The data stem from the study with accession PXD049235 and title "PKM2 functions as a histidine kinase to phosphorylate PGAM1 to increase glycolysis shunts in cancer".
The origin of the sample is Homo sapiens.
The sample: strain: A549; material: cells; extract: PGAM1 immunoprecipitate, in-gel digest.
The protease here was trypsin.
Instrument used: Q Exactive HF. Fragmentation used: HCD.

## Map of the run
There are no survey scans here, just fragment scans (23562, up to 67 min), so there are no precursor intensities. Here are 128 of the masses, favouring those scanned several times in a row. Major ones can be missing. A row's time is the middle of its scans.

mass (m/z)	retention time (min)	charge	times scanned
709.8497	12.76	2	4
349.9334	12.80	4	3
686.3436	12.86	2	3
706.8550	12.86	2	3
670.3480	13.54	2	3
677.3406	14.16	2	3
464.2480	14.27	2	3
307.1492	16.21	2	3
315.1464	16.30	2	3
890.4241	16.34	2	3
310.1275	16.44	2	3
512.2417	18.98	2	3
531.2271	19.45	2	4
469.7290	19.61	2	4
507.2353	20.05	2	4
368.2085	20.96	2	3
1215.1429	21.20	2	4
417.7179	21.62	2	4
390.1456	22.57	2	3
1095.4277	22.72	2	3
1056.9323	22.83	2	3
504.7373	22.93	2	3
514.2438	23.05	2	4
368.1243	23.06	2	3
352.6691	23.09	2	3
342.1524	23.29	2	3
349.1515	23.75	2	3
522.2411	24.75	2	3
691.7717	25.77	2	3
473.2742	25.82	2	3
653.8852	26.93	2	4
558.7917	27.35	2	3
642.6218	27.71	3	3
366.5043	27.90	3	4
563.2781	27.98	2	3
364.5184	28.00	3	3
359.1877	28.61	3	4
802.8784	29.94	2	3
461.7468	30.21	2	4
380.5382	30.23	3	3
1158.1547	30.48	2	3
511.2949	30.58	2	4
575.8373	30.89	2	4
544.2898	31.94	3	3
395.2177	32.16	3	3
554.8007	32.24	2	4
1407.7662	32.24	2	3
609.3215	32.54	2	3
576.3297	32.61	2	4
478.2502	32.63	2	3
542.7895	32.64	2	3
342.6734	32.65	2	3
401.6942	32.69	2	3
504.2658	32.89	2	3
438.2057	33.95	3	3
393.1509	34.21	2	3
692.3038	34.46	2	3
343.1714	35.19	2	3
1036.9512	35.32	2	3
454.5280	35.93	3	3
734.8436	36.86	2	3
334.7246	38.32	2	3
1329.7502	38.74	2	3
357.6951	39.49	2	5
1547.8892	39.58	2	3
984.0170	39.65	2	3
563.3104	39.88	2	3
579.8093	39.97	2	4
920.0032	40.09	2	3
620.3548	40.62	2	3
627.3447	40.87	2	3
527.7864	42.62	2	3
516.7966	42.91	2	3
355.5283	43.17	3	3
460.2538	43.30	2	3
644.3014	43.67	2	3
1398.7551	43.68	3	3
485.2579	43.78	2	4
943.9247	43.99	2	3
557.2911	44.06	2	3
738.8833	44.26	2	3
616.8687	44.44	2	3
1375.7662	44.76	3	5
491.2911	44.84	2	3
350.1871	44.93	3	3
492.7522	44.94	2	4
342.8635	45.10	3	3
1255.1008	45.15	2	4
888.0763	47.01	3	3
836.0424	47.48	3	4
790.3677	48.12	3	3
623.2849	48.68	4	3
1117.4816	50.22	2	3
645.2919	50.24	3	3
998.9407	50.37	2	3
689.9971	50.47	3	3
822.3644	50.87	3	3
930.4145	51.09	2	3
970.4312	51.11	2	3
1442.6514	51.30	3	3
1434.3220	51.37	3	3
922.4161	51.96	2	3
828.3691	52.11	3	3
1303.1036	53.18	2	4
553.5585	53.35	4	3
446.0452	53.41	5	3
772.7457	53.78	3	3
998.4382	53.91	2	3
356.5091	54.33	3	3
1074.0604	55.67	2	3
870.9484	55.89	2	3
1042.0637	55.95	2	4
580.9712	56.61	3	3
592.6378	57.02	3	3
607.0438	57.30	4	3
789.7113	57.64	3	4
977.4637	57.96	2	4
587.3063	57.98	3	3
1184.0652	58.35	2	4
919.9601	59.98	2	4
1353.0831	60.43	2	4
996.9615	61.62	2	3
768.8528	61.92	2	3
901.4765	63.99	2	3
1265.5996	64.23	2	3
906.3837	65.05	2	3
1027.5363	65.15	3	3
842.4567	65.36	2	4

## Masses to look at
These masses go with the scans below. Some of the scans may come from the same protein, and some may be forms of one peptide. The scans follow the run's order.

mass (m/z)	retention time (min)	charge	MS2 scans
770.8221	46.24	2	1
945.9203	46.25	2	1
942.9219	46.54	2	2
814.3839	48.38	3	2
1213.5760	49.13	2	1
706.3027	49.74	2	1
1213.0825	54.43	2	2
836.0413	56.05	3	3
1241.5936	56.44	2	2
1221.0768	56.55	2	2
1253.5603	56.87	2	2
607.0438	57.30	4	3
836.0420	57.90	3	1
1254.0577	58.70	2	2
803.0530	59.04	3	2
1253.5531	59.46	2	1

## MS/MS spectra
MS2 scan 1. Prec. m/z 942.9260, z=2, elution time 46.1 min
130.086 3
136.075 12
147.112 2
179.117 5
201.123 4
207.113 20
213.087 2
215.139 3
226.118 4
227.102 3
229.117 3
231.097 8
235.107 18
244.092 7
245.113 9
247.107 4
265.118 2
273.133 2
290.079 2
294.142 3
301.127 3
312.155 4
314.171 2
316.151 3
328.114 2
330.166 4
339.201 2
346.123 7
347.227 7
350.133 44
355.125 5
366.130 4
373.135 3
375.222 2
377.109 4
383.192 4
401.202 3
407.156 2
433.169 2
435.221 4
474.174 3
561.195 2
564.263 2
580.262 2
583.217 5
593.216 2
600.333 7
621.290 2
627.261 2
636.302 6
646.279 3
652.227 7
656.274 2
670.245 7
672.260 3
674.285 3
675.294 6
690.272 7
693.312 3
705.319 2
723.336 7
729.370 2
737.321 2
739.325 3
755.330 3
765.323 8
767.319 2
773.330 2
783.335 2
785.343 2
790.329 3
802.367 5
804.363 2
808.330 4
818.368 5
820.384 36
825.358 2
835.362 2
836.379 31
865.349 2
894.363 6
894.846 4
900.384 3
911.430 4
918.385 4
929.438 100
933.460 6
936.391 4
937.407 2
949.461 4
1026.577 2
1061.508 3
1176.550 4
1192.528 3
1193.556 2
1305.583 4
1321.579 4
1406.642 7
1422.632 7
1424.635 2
Match: YADLTEDQLP(ox)SC(cam)ESLK
Confidence: 70%
Also possible: something else - 30%
Marked peaks: {"y1-NH3": 130.086, "immonium Y": 136.075, "y1": 147.112, "a2": 207.113, "b2": 235.107, "internal DLT-H2O": 312.155, "internal LP(ox)S": 314.171, "internal TED-H2O": 328.114, "internal DLT": 330.166, "internal TED": 346.123, "y3": 347.227, "b3": 350.133, "internal EDQ-H2O": 355.125, "internal EDQ": 373.135, "internal SC(cam)E": 377.109, "internal ADLT": 401.202, "b5": 564.263, "y5": 636.302, "b6-H2O": 675.294, "internal P(ox)SC(cam)ESL": 690.272, "b6": 693.312, "y6-H2O": 705.319, "y6": 723.336, "b7-H2O": 790.329, "b7": 808.330, "y7-H2O": 818.368, "y7": 836.379, "b8-H2O": 918.385, "b8": 936.391, "y8": 949.461, "y10": 1192.528, "y11": 1321.579, "y12": 1422.632}

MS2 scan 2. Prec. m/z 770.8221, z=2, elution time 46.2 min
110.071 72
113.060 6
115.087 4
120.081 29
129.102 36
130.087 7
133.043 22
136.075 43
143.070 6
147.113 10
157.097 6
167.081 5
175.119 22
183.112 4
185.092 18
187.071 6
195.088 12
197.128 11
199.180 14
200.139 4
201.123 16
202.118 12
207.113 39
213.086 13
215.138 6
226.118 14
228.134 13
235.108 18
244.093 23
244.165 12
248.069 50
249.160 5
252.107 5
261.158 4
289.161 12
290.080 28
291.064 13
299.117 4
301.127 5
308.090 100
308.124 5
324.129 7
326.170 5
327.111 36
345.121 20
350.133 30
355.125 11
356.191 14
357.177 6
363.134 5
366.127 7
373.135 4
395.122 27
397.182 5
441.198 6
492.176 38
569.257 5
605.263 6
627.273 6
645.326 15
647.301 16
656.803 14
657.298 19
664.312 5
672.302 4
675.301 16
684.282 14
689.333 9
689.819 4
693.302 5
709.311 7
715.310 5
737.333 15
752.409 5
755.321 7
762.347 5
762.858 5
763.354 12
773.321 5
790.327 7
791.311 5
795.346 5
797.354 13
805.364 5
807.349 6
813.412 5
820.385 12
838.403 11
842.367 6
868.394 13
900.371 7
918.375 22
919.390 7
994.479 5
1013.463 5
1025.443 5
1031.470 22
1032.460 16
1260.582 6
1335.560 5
Match: YADLTEDQLPSC(cam)E
Confidence: 99%
Marked peaks: {"immonium C(cam)": 133.043, "immonium Y": 136.075, "a2": 207.113, "b2": 235.108, "y2-H2O": 290.080, "y2": 308.090, "internal PSC(cam)-H2O": 327.111, "internal PSC(cam)": 345.121, "b3": 350.133, "internal EDQ-H2O": 355.125, "internal DQL": 357.177, "internal EDQ": 373.135, "y3": 395.122, "y4": 492.176, "y5": 605.263, "b6-H2O": 675.301, "b6": 693.302, "y6-H2O": 715.310, "b7-H2O": 790.327, "b8-H2O": 918.375, "b9-H2O": 1031.470, "b9-NH3": 1032.460}

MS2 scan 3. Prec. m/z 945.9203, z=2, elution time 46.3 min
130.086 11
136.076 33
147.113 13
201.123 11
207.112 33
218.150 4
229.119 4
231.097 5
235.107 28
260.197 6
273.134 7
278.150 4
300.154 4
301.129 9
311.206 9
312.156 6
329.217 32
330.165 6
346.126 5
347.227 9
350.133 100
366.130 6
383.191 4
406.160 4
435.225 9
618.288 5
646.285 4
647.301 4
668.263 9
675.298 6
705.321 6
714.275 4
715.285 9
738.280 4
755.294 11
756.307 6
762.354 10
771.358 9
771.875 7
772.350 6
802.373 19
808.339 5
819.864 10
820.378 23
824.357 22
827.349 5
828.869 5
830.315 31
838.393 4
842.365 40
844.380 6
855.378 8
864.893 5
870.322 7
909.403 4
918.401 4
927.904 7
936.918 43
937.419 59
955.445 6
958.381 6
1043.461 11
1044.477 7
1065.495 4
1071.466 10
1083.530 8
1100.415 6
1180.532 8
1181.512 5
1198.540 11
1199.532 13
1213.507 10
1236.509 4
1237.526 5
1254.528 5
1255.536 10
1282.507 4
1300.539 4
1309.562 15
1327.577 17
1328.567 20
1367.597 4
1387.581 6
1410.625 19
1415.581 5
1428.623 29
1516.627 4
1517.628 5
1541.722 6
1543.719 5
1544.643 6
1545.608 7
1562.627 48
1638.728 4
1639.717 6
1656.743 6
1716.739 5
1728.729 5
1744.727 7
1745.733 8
Match: none found

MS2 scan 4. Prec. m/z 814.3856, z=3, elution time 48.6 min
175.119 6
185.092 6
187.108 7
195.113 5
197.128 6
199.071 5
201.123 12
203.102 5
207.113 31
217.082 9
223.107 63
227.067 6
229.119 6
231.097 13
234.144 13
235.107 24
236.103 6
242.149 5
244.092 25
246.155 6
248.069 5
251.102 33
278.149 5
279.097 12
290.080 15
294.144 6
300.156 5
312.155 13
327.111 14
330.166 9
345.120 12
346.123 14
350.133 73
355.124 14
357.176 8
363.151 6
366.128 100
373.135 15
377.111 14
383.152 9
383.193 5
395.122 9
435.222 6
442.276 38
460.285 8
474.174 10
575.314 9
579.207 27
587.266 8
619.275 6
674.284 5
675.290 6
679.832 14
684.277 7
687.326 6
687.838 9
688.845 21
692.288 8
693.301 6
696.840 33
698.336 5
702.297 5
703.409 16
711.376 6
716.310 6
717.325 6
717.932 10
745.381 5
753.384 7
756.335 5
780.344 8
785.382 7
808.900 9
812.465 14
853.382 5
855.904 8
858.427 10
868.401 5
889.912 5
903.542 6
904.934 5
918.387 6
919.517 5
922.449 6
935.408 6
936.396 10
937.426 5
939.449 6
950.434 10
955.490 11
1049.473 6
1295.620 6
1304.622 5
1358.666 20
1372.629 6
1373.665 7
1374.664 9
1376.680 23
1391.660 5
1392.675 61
Match: unknown

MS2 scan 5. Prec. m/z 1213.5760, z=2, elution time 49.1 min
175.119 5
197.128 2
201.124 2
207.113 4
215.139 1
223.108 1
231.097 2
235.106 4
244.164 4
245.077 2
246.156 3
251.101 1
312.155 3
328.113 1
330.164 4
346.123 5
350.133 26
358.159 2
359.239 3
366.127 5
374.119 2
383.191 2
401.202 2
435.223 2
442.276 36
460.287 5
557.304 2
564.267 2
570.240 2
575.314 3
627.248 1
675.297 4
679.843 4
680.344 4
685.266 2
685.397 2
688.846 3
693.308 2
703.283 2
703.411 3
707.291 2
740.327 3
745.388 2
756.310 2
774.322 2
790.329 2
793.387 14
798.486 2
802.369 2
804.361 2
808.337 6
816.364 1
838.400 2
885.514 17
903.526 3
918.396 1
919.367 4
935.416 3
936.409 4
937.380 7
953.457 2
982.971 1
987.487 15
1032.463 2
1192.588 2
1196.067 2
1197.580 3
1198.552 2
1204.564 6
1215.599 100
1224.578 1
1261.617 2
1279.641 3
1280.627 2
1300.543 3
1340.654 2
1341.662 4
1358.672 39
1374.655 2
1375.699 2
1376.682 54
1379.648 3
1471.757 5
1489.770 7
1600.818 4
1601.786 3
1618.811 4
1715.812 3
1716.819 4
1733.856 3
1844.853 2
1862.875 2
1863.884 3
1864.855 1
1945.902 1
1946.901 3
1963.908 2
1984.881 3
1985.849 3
Against scan 2, this peptide measures about 885.51 Da heavier. Recurring here: that scan's b2, b3 and b6.
Match: YADLTEDQ(deam)LPSC(cam)ESLKDTIAR
Confidence: 99%
Marked peaks: {"y1": 175.119, "internal LT-H2O": 197.128, "internal SL": 201.124, "a2": 207.113, "internal LT": 215.139, "internal TE": 231.097, "b2": 235.106, "internal ED": 245.077, "y2": 246.156, "internal DLT-H2O": 312.155, "internal TED-H2O": 328.113, "internal DLT": 330.164, "internal TED": 346.123, "b3": 350.133, "internal DQ(deam)L": 358.159, "y3": 359.239, "internal EDQ(deam)": 374.119, "internal ADLT": 401.202, "y4-H2O": 442.276, "y4": 460.287, "y5-H2O": 557.304, "b5": 564.267, "y5": 575.314, "b6-H2O": 675.297, "y12-H2O^2+": 679.843, "y12-H2O^2+ isotope": 680.344, "y6-H2O": 685.397, "y12^2+": 688.846, "b6": 693.308, "y6": 703.411, "y13^2+": 745.388, "b7-H2O": 790.329, "y7-H2O": 798.486, "b7": 808.337, "y8-H2O": 885.514, "y8": 903.526, "b8-H2O": 919.367, "b8": 937.380, "b9-H2O": 1032.463, "y10": 1192.588, "p-H2O^2+": 1204.564, "y11-H2O": 1261.617, "y11": 1279.641, "y12-H2O": 1358.672, "y12": 1376.682, "y13-H2O": 1471.757, "y13": 1489.770, "y14-H2O": 1600.818, "y14-NH3": 1601.786, "y14": 1618.811, "y15-H2O": 1715.812, "y15-NH3": 1716.819, "y15": 1733.856, "y16-H2O": 1844.853, "y16": 1862.875, "y16 isotope": 1863.884, "y17-H2O": 1945.902, "y17-NH3": 1946.901, "y17": 1963.908}

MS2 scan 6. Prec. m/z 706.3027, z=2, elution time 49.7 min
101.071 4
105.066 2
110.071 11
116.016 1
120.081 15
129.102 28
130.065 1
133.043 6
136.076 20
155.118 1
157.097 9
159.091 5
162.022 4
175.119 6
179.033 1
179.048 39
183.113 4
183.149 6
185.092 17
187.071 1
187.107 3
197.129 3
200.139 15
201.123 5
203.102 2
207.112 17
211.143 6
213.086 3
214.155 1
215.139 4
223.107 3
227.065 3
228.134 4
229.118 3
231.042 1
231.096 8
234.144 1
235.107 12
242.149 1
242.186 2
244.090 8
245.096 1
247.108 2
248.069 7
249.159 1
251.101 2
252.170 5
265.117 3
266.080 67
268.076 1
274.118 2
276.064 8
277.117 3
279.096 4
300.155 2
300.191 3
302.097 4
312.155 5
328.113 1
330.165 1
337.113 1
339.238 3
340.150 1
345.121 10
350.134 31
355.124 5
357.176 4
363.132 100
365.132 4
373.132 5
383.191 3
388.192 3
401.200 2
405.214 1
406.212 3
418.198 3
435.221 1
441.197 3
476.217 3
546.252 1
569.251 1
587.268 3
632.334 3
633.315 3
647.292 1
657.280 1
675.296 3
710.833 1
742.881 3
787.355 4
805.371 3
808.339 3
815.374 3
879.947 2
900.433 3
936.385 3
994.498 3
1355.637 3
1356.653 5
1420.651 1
Against scan 2, this peptide measures about 129.04 Da lighter. Shared peaks include scan 2's b2 and b3. Moved by the same mass: scan 2's y2 to 179.048 (y1 here), y3 to 266.080 (y2 here), y4 to 363.132 (y3 here), y5 to 476.217 (y4 here).
Match: YADLTEDQLPSC(cam)
Confidence: 99%
Marked peaks: {"immonium Q": 101.071, "immonium C(cam)": 133.043, "immonium Y": 136.076, "internal PS-CO": 157.097, "y1": 179.048, "internal LP-CO": 183.149, "internal PS": 185.092, "internal AD": 187.071, "internal LT-H2O": 197.129, "internal DL-CO": 201.123, "internal TE-CO": 203.102, "a2": 207.112, "internal LP": 211.143, "internal TE-H2O": 213.086, "internal QL-CO": 214.155, "internal LT": 215.139, "internal DL": 229.118, "internal TE": 231.096, "b2": 235.107, "internal QL": 242.149, "y2-H2O": 248.069, "y2": 266.080, "internal ADL": 300.155, "internal DLT-H2O": 312.155, "internal DLT": 330.165, "y3-H2O": 345.121, "b3": 350.134, "internal EDQ-H2O": 355.124, "internal DQL": 357.176, "y3": 363.132, "internal EDQ": 373.132, "internal ADLT": 401.200, "y4": 476.217, "b5-H2O": 546.252, "b6-H2O": 675.296, "b7": 808.339, "b8": 936.385}

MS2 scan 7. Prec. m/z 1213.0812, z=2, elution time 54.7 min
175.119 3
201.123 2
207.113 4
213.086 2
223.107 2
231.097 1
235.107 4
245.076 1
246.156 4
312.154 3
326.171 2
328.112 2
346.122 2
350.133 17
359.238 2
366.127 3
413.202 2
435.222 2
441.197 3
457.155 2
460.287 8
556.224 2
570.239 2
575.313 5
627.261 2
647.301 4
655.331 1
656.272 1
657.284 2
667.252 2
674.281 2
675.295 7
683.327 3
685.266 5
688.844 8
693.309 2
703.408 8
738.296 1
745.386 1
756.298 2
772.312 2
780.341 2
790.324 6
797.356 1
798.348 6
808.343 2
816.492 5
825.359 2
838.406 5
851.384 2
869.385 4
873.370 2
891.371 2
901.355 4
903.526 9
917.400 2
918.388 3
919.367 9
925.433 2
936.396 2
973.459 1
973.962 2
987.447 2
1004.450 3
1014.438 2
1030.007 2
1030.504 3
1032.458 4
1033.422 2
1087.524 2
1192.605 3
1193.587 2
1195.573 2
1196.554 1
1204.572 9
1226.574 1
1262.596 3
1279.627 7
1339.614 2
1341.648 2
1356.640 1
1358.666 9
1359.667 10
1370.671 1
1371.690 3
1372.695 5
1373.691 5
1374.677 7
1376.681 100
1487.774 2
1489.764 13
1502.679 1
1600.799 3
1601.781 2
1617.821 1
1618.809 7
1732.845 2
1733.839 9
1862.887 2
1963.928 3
Compared with scan 5, the neutral mass is about 0.99 Da lighter. The peaks in common include scan 5's y6, y8, y10, y11, y12, y12^2+, y13 and y13^2+. Moved by the same mass: that scan's b8 to 936.396, y14 to 1617.821, y15 to 1732.845.
Match: YADLTEDQLPSC(cam)ESLKDTIAR
Confidence: 99%
Marked peaks: {"y1": 175.119, "internal SL": 201.123, "a2": 207.113, "internal TE-H2O": 213.086, "internal TE": 231.097, "b2": 235.107, "internal ED": 245.076, "y2": 246.156, "internal TED-H2O": 328.112, "internal TED": 346.122, "b3": 350.133, "y3": 359.238, "y4": 460.287, "y5": 575.313, "internal PSC(cam)ESL": 674.281, "b6-H2O": 675.295, "y12^2+": 688.844, "b6": 693.309, "y6": 703.408, "y13^2+": 745.386, "b7-H2O": 790.324, "y7": 816.492, "y8": 903.526, "b8-H2O": 918.388, "b8-NH3": 919.367, "b8": 936.396, "y17-NH3^2+": 973.459, "y17-NH3^2+ isotope": 973.962, "y18-NH3^2+": 1030.007, "y18-NH3^2+ isotope": 1030.504, "b9-NH3": 1032.458, "y19-NH3^2+": 1087.524, "y10": 1192.605, "p-NH3^2+": 1204.572, "y11-NH3": 1262.596, "y11": 1279.627, "y12-H2O": 1358.666, "y12-H2O isotope": 1359.667, "y12": 1376.681, "y13": 1489.764, "y14-NH3": 1600.799, "y14": 1617.821, "y15": 1732.845}

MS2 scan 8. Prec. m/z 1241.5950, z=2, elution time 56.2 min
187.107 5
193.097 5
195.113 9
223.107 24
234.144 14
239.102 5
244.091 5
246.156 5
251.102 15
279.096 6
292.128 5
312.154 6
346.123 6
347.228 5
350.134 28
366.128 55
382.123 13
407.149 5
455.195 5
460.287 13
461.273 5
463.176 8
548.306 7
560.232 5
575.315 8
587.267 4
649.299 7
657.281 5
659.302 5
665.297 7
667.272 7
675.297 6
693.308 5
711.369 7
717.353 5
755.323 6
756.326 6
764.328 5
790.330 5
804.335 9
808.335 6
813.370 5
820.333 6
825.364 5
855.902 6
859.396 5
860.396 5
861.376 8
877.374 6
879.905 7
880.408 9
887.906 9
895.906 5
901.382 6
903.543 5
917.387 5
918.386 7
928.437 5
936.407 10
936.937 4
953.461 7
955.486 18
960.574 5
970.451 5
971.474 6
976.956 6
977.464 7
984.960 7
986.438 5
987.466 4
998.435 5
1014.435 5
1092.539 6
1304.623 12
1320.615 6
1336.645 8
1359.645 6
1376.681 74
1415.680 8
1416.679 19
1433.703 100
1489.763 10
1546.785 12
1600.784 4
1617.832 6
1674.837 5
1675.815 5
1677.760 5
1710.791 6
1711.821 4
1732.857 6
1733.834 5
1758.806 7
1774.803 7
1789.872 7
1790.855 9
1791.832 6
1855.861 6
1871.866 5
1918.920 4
Relative to scan 7, this peptide measures about 57.03 Da heavier. The peaks in common include that scan's b3, b6, y2, y4 and y5. Shifted by that mass, divided by the ion's charge: scan 7's y11 to 1336.645, y12 to 1433.703, y12^2+ to 717.353, y13 to 1546.785, y14 to 1674.837.
Match: YADLTEDQLPSC(cam)ESLK(cam)DTIAR
Confidence: 70%
Also possible: something else - 30%
Marked peaks: {"y2": 246.156, "internal TED": 346.123, "b3": 350.134, "y4": 460.287, "y5": 575.315, "b6-H2O": 675.297, "b6": 693.308, "y12^2+": 717.353, "b7-H2O": 790.330, "b7": 808.335, "b8-H2O": 918.386, "y11": 1336.645, "y12-H2O": 1415.680, "y12-NH3": 1416.679, "y12": 1433.703, "y13": 1546.785, "y14": 1674.837, "y15": 1789.872, "y16": 1918.920}

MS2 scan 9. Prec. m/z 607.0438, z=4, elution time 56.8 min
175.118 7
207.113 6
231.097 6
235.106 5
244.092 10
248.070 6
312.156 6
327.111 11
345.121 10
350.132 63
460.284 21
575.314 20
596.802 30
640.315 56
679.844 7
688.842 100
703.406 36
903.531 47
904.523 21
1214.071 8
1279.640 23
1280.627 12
Same neutral mass as scan 7, at another charge, but 2 min later. The peaks in common include scan 7's b3, y1, y4, y5, y6, y8, y11 and y12^2+.
Match: YADLTEDQLPSC(cam)ESLKDTIAR
Confidence: 99%
Marked peaks: {"y1": 175.118, "a2": 207.113, "internal TE": 231.097, "b2": 235.106, "internal DQ": 244.092, "internal SC(cam)": 248.070, "internal PSC(cam)-H2O": 327.111, "internal PSC(cam)": 345.121, "b3": 350.132, "y4": 460.284, "y5": 575.314, "y10^2+": 596.802, "y11^2+": 640.315, "y12-H2O^2+": 679.844, "y12^2+": 688.842, "y6": 703.406, "y8": 903.531, "y11": 1279.640}

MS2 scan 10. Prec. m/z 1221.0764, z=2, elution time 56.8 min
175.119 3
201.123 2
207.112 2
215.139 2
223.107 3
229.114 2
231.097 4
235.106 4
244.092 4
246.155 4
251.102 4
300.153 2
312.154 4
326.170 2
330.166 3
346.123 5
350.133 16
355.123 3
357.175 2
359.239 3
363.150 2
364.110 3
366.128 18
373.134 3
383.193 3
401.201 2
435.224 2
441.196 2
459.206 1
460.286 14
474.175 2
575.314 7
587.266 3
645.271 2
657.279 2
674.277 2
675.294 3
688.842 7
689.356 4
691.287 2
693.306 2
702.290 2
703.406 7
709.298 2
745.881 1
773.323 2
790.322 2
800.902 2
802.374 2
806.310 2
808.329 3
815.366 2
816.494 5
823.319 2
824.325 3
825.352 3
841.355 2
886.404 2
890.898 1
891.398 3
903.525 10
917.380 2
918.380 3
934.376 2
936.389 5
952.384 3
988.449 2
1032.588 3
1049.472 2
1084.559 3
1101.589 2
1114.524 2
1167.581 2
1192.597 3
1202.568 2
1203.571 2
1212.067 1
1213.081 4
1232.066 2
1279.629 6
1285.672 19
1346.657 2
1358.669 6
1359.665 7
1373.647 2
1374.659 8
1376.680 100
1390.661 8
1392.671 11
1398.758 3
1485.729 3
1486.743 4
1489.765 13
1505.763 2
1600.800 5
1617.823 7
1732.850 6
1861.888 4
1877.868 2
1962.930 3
Match: no confident match

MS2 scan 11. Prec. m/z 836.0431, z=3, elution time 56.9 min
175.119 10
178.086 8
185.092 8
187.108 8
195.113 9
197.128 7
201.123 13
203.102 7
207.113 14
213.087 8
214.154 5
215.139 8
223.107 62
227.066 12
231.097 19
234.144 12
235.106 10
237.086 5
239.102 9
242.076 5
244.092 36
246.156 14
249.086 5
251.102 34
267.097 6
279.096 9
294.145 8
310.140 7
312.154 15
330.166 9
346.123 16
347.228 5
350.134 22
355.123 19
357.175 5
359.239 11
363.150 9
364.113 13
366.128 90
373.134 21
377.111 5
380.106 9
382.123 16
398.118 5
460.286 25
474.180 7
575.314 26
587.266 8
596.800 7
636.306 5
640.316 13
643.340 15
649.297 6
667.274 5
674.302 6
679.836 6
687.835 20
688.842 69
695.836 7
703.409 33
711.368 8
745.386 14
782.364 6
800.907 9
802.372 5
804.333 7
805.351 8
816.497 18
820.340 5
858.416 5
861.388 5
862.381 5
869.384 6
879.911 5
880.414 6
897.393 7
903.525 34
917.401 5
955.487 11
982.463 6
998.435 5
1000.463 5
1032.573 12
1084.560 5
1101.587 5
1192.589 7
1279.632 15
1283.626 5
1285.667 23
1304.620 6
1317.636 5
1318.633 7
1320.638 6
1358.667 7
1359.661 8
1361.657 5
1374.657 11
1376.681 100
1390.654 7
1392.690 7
Match: YADLT(ph)EDQLPSC(cam)ESLKDTIAR as its M+1 isotope
Confidence: 95%
Marked peaks: {"y1": 175.119, "a2": 207.113, "b2": 235.106, "y2": 246.156, "internal ESL-H2O": 312.154, "internal ESL": 330.166, "b3": 350.134, "internal EDQ-H2O": 355.123, "internal DQL": 357.175, "y3": 359.239, "internal EDQ": 373.134, "internal SC(cam)E": 377.111, "y4": 460.286, "y5": 575.314, "y10^2+": 596.800, "y11^2+": 640.316, "y12-H2O^2+": 679.836, "y12^2+": 688.842, "y6": 703.409, "y13^2+": 745.386, "y14-NH3^2+": 800.907, "y7": 816.497, "y15-NH3^2+": 858.416, "y8": 903.525, "y9": 1032.573, "y10": 1192.589, "y11": 1279.632, "y12-H2O": 1358.667, "y12-NH3": 1359.661, "y12": 1376.681}

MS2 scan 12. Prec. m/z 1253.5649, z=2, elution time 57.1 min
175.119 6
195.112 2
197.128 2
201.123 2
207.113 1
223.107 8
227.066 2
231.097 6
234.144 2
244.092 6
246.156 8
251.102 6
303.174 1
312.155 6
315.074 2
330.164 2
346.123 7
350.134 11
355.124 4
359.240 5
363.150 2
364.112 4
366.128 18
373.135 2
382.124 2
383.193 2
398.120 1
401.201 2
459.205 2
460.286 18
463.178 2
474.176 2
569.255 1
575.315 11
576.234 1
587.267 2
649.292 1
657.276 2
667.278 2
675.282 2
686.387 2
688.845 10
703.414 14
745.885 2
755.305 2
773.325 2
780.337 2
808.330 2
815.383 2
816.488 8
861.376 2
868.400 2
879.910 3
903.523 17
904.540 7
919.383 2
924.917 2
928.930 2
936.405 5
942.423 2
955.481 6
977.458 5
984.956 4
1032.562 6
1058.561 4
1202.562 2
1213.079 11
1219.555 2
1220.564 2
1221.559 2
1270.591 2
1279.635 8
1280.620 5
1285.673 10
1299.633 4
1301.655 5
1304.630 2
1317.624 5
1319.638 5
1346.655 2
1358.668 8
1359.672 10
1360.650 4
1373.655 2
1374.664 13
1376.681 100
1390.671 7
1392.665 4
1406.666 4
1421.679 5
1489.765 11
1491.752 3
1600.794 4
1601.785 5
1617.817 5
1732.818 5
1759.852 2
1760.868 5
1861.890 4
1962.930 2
Match: YADLT(ph)EDQLPSC(cam)ESLKDTIAR as its M+1 isotope
Confidence: 99%
Marked peaks: {"y1": 175.119, "internal SL": 201.123, "a2": 207.113, "internal DQ": 244.092, "y2": 246.156, "internal ESL-H2O": 312.155, "internal ESL": 330.164, "b3": 350.134, "internal EDQ-H2O": 355.124, "y3": 359.240, "internal EDQ": 373.135, "internal DTIA": 401.201, "y4": 460.286, "y5": 575.315, "y6-NH3": 686.387, "y12^2+": 688.845, "y6": 703.414, "y7": 816.488, "y8": 903.523, "y9": 1032.562, "y11": 1279.635, "y12-H2O": 1358.668, "y12-H2O isotope": 1359.672, "y12": 1376.681, "y13": 1489.765, "y14-NH3": 1600.794, "y14-NH3 isotope": 1601.785, "y14": 1617.817, "y16": 1861.890}

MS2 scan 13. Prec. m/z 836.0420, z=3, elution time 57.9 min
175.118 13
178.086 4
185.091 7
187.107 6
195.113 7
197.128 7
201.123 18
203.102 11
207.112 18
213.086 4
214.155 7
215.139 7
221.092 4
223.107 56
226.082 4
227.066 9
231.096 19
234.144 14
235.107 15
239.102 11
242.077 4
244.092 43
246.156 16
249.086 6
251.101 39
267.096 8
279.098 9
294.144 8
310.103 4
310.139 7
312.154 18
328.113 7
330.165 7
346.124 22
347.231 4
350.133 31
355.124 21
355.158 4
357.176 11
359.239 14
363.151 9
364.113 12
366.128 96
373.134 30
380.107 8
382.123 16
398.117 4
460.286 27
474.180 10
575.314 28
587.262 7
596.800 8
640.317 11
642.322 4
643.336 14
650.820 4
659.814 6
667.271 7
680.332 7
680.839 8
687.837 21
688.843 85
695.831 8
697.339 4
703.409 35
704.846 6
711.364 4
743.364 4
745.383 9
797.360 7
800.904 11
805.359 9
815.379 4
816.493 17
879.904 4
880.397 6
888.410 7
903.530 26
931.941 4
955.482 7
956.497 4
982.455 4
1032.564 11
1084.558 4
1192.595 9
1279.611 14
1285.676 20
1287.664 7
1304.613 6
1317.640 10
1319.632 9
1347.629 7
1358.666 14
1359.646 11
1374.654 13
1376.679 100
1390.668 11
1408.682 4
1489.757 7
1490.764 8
Match: YADLT(ph)EDQLPSC(cam)ESLKDTIAR as its M+1 isotope
Confidence: 80%
Also possible: YADLT(ph)EDQ(deam)LPSC(cam)ESLKDTIAR - 20%
The extra dalton could be deamidation or an isotope peak.
Marked peaks for the first candidate: {"y1": 175.118, "a2": 207.112, "b2": 235.107, "y2": 246.156, "internal ESL-H2O": 312.154, "internal ESL": 330.165, "b3": 350.133, "internal EDQ-H2O": 355.124, "internal DQL": 357.176, "y3": 359.239, "internal EDQ": 373.134, "y4": 460.286, "y5": 575.314, "y10^2+": 596.800, "y11^2+": 640.317, "y12-NH3^2+": 680.332, "y12-NH3^2+ isotope": 680.839, "y12^2+": 688.843, "y6": 703.409, "y13^2+": 745.383, "y14-NH3^2+": 800.904, "y7": 816.493, "y8": 903.530, "y9": 1032.564, "y10": 1192.595, "y12-H2O": 1358.666, "y12-NH3": 1359.646, "y12": 1376.679, "y13": 1489.757, "y13 isotope": 1490.764}

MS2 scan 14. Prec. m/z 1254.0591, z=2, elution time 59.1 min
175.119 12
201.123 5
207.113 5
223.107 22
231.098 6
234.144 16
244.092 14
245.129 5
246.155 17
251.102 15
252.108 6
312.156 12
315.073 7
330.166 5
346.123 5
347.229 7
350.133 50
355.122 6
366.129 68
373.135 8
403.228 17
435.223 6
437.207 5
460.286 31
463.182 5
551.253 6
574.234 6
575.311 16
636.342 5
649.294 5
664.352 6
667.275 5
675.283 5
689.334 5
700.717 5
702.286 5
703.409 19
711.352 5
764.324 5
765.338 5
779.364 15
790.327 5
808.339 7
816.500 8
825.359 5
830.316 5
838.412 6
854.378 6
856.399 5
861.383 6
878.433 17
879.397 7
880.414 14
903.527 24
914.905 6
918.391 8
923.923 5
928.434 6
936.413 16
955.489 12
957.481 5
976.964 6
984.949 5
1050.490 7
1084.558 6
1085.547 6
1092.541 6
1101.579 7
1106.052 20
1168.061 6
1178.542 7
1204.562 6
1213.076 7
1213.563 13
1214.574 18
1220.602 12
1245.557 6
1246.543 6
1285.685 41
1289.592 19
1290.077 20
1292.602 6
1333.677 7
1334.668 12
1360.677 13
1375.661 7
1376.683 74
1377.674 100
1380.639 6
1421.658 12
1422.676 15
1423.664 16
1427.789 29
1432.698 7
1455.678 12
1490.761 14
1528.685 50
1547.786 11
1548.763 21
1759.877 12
Match: YADLT(ph)EDQLPSC(cam)ESLKDTIAR as its M+2 isotope
Confidence: 95%
Marked peaks: {"y1": 175.119, "a2": 207.113, "y2": 246.155, "internal ESL-H2O": 312.156, "internal ESL": 330.166, "b3": 350.133, "internal EDQ-H2O": 355.122, "internal EDQ": 373.135, "y4": 460.286, "y5": 575.311, "y6": 703.409, "b7-H3PO4": 790.327, "y7": 816.500, "y8": 903.527, "b8-H3PO4": 918.391, "y12": 1376.683}

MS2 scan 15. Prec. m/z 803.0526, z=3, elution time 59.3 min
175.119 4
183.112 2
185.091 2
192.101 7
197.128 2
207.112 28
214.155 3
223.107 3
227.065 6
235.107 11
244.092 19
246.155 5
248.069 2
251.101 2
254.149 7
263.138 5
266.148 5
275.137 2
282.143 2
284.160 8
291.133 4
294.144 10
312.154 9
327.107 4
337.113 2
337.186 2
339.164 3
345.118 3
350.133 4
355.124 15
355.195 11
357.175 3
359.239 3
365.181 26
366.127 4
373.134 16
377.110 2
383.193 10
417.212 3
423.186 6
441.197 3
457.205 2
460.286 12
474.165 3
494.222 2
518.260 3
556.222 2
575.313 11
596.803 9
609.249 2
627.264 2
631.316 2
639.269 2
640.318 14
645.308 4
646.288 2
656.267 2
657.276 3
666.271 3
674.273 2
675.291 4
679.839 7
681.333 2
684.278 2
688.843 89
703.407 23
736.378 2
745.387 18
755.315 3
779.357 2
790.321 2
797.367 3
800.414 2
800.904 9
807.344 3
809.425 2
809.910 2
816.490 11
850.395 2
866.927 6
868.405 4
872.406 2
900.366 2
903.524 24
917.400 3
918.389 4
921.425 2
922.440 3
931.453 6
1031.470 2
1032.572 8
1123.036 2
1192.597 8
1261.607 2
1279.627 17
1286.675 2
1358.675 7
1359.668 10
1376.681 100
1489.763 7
Relative to scan 9, this peptide measures about 18.01 Da lighter. Shared peaks include that scan's y4, y5, y6, y8, y10^2+, y11, y11^2+ and y12^2+.
Match: YADLT(-h2o)EDQLPSC(cam)ESLKDTIAR
Confidence: 75%
Also possible: YADLTE(-h2o)DQLPSC(cam)ESLKDTIAR - 10%; something else - 15%
The fragments leave the site open.
Marked peaks for the first candidate: {"y1": 175.119, "internal PS": 185.091, "internal LT(-h2o)": 197.128, "a2": 207.112, "b2": 235.107, "internal DQ": 244.092, "y2": 246.155, "internal SC(cam)": 248.069, "internal DLT(-h2o)-H2O": 294.144, "internal DLT(-h2o)": 312.154, "b3": 350.133, "internal EDQ-H2O": 355.124, "internal DQL": 357.175, "y3": 359.239, "internal EDQ": 373.134, "internal SC(cam)E": 377.110, "internal ADLT(-h2o)": 383.193, "internal DLT(-h2o)E": 441.197, "y4": 460.286, "internal PSC(cam)E": 474.165, "y5": 575.313, "y10^2+": 596.803, "y11-H2O^2+": 631.316, "y11^2+": 640.318, "b6": 675.291, "y12-H2O^2+": 679.839, "y12^2+": 688.843, "y6": 703.407, "y13-H2O^2+": 736.378, "y13^2+": 745.387, "b7": 790.321, "p-NH3^3+": 797.367, "y14-H2O^2+": 800.414, "y14-NH3^2+": 800.904, "y7": 816.490, "y15^2+": 866.927, "b8-H2O": 900.366, "y8": 903.524, "b8": 918.389, "y16-H2O^2+": 922.440, "y16^2+": 931.453, "b9": 1031.470, "y9": 1032.572, "y10": 1192.597, "y11-H2O": 1261.607, "y11": 1279.627, "y12-H2O": 1358.675, "y12-NH3": 1359.668, "y12": 1376.681, "y13": 1489.763}

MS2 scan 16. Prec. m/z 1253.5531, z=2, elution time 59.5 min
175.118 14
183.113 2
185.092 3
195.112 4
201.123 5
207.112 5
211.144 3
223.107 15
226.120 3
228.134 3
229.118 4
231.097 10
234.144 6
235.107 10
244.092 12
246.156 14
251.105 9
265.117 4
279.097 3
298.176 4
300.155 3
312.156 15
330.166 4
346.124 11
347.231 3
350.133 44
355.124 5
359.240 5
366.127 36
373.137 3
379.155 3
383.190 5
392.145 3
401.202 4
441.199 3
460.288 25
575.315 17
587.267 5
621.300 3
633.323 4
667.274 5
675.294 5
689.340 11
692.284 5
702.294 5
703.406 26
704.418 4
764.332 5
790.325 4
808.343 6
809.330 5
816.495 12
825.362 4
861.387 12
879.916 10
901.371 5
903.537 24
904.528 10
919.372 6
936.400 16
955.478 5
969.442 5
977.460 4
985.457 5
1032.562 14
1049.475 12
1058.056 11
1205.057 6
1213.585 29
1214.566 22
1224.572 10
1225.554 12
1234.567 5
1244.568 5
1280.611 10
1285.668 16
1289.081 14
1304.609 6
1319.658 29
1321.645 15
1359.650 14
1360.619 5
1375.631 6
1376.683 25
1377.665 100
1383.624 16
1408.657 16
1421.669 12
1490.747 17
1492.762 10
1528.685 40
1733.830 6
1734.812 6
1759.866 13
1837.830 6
Match: YADLTEDQLPS(ph)C(cam)ESLKDTIAR as its M+1 isotope
Confidence: 90%
Also possible: YADLT(ph)EDQLPSC(cam)ESLKDTIAR as its M+1 isotope - 10%
The fragments leave the site open.
Marked peaks for the first candidate: {"y1": 175.118, "a2": 207.112, "b2": 235.107, "y2": 246.156, "internal ADL": 300.155, "internal DLT-H2O": 312.156, "internal DLT": 330.166, "internal TED": 346.124, "b3": 350.133, "internal EDQ-H2O": 355.124, "y3": 359.240, "internal EDQ": 373.137, "internal ADLT": 401.202, "y4": 460.288, "y5": 575.315, "b6-H2O": 675.294, "y6": 703.406, "b7-H2O": 790.325, "b7": 808.343, "y7": 816.495, "y8": 903.537, "b8-NH3": 919.372, "b8": 936.400, "y9": 1032.562, "b9": 1049.475, "p-NH3^2+": 1244.568}

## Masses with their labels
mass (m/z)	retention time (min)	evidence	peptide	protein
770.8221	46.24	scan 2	YADLTEDQLPSC(cam)E	PGAM1
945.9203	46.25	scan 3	not assigned	-
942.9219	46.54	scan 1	YADLTEDQLP(ox)SC(cam)ESLK (uncertain)	PGAM1, if the peptide is right
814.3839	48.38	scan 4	not assigned	-
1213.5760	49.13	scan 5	YADLTEDQ(deam)LPSC(cam)ESLKDTIAR	PGAM1
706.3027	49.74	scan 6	YADLTEDQLPSC(cam)	PGAM1
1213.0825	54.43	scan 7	YADLTEDQLPSC(cam)ESLKDTIAR	PGAM1
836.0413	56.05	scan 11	YADLT(ph)EDQLPSC(cam)ESLKDTIAR as its M+1 isotope	PGAM1
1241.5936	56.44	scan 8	YADLTEDQLPSC(cam)ESLK(cam)DTIAR (uncertain)	PGAM1, if the peptide is right
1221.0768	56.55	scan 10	not assigned	-
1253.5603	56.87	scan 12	YADLT(ph)EDQLPSC(cam)ESLKDTIAR as its M+1 isotope	PGAM1
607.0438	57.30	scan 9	YADLTEDQLPSC(cam)ESLKDTIAR	PGAM1
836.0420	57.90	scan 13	YADLT(ph)EDQLPSC(cam)ESLKDTIAR as its M+1 isotope (uncertain)	PGAM1
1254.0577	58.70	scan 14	YADLT(ph)EDQLPSC(cam)ESLKDTIAR as its M+2 isotope	PGAM1
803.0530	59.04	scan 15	YADLT(-h2o)EDQLPSC(cam)ESLKDTIAR (site uncertain)	PGAM1
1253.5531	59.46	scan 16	YADLTEDQLPS(ph)C(cam)ESLKDTIAR as its M+1 isotope (site uncertain)	PGAM1

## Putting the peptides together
- Scans 2, 5, 6, 7, 9, 11, 12, 13, 14, 15 and 16: 3 peptides of Phosphoglycerate mutase 1 (PGAM1, P18669). These scans cover residues 142-162 of its 254 residues. Scans 1 and 8 may belong here too.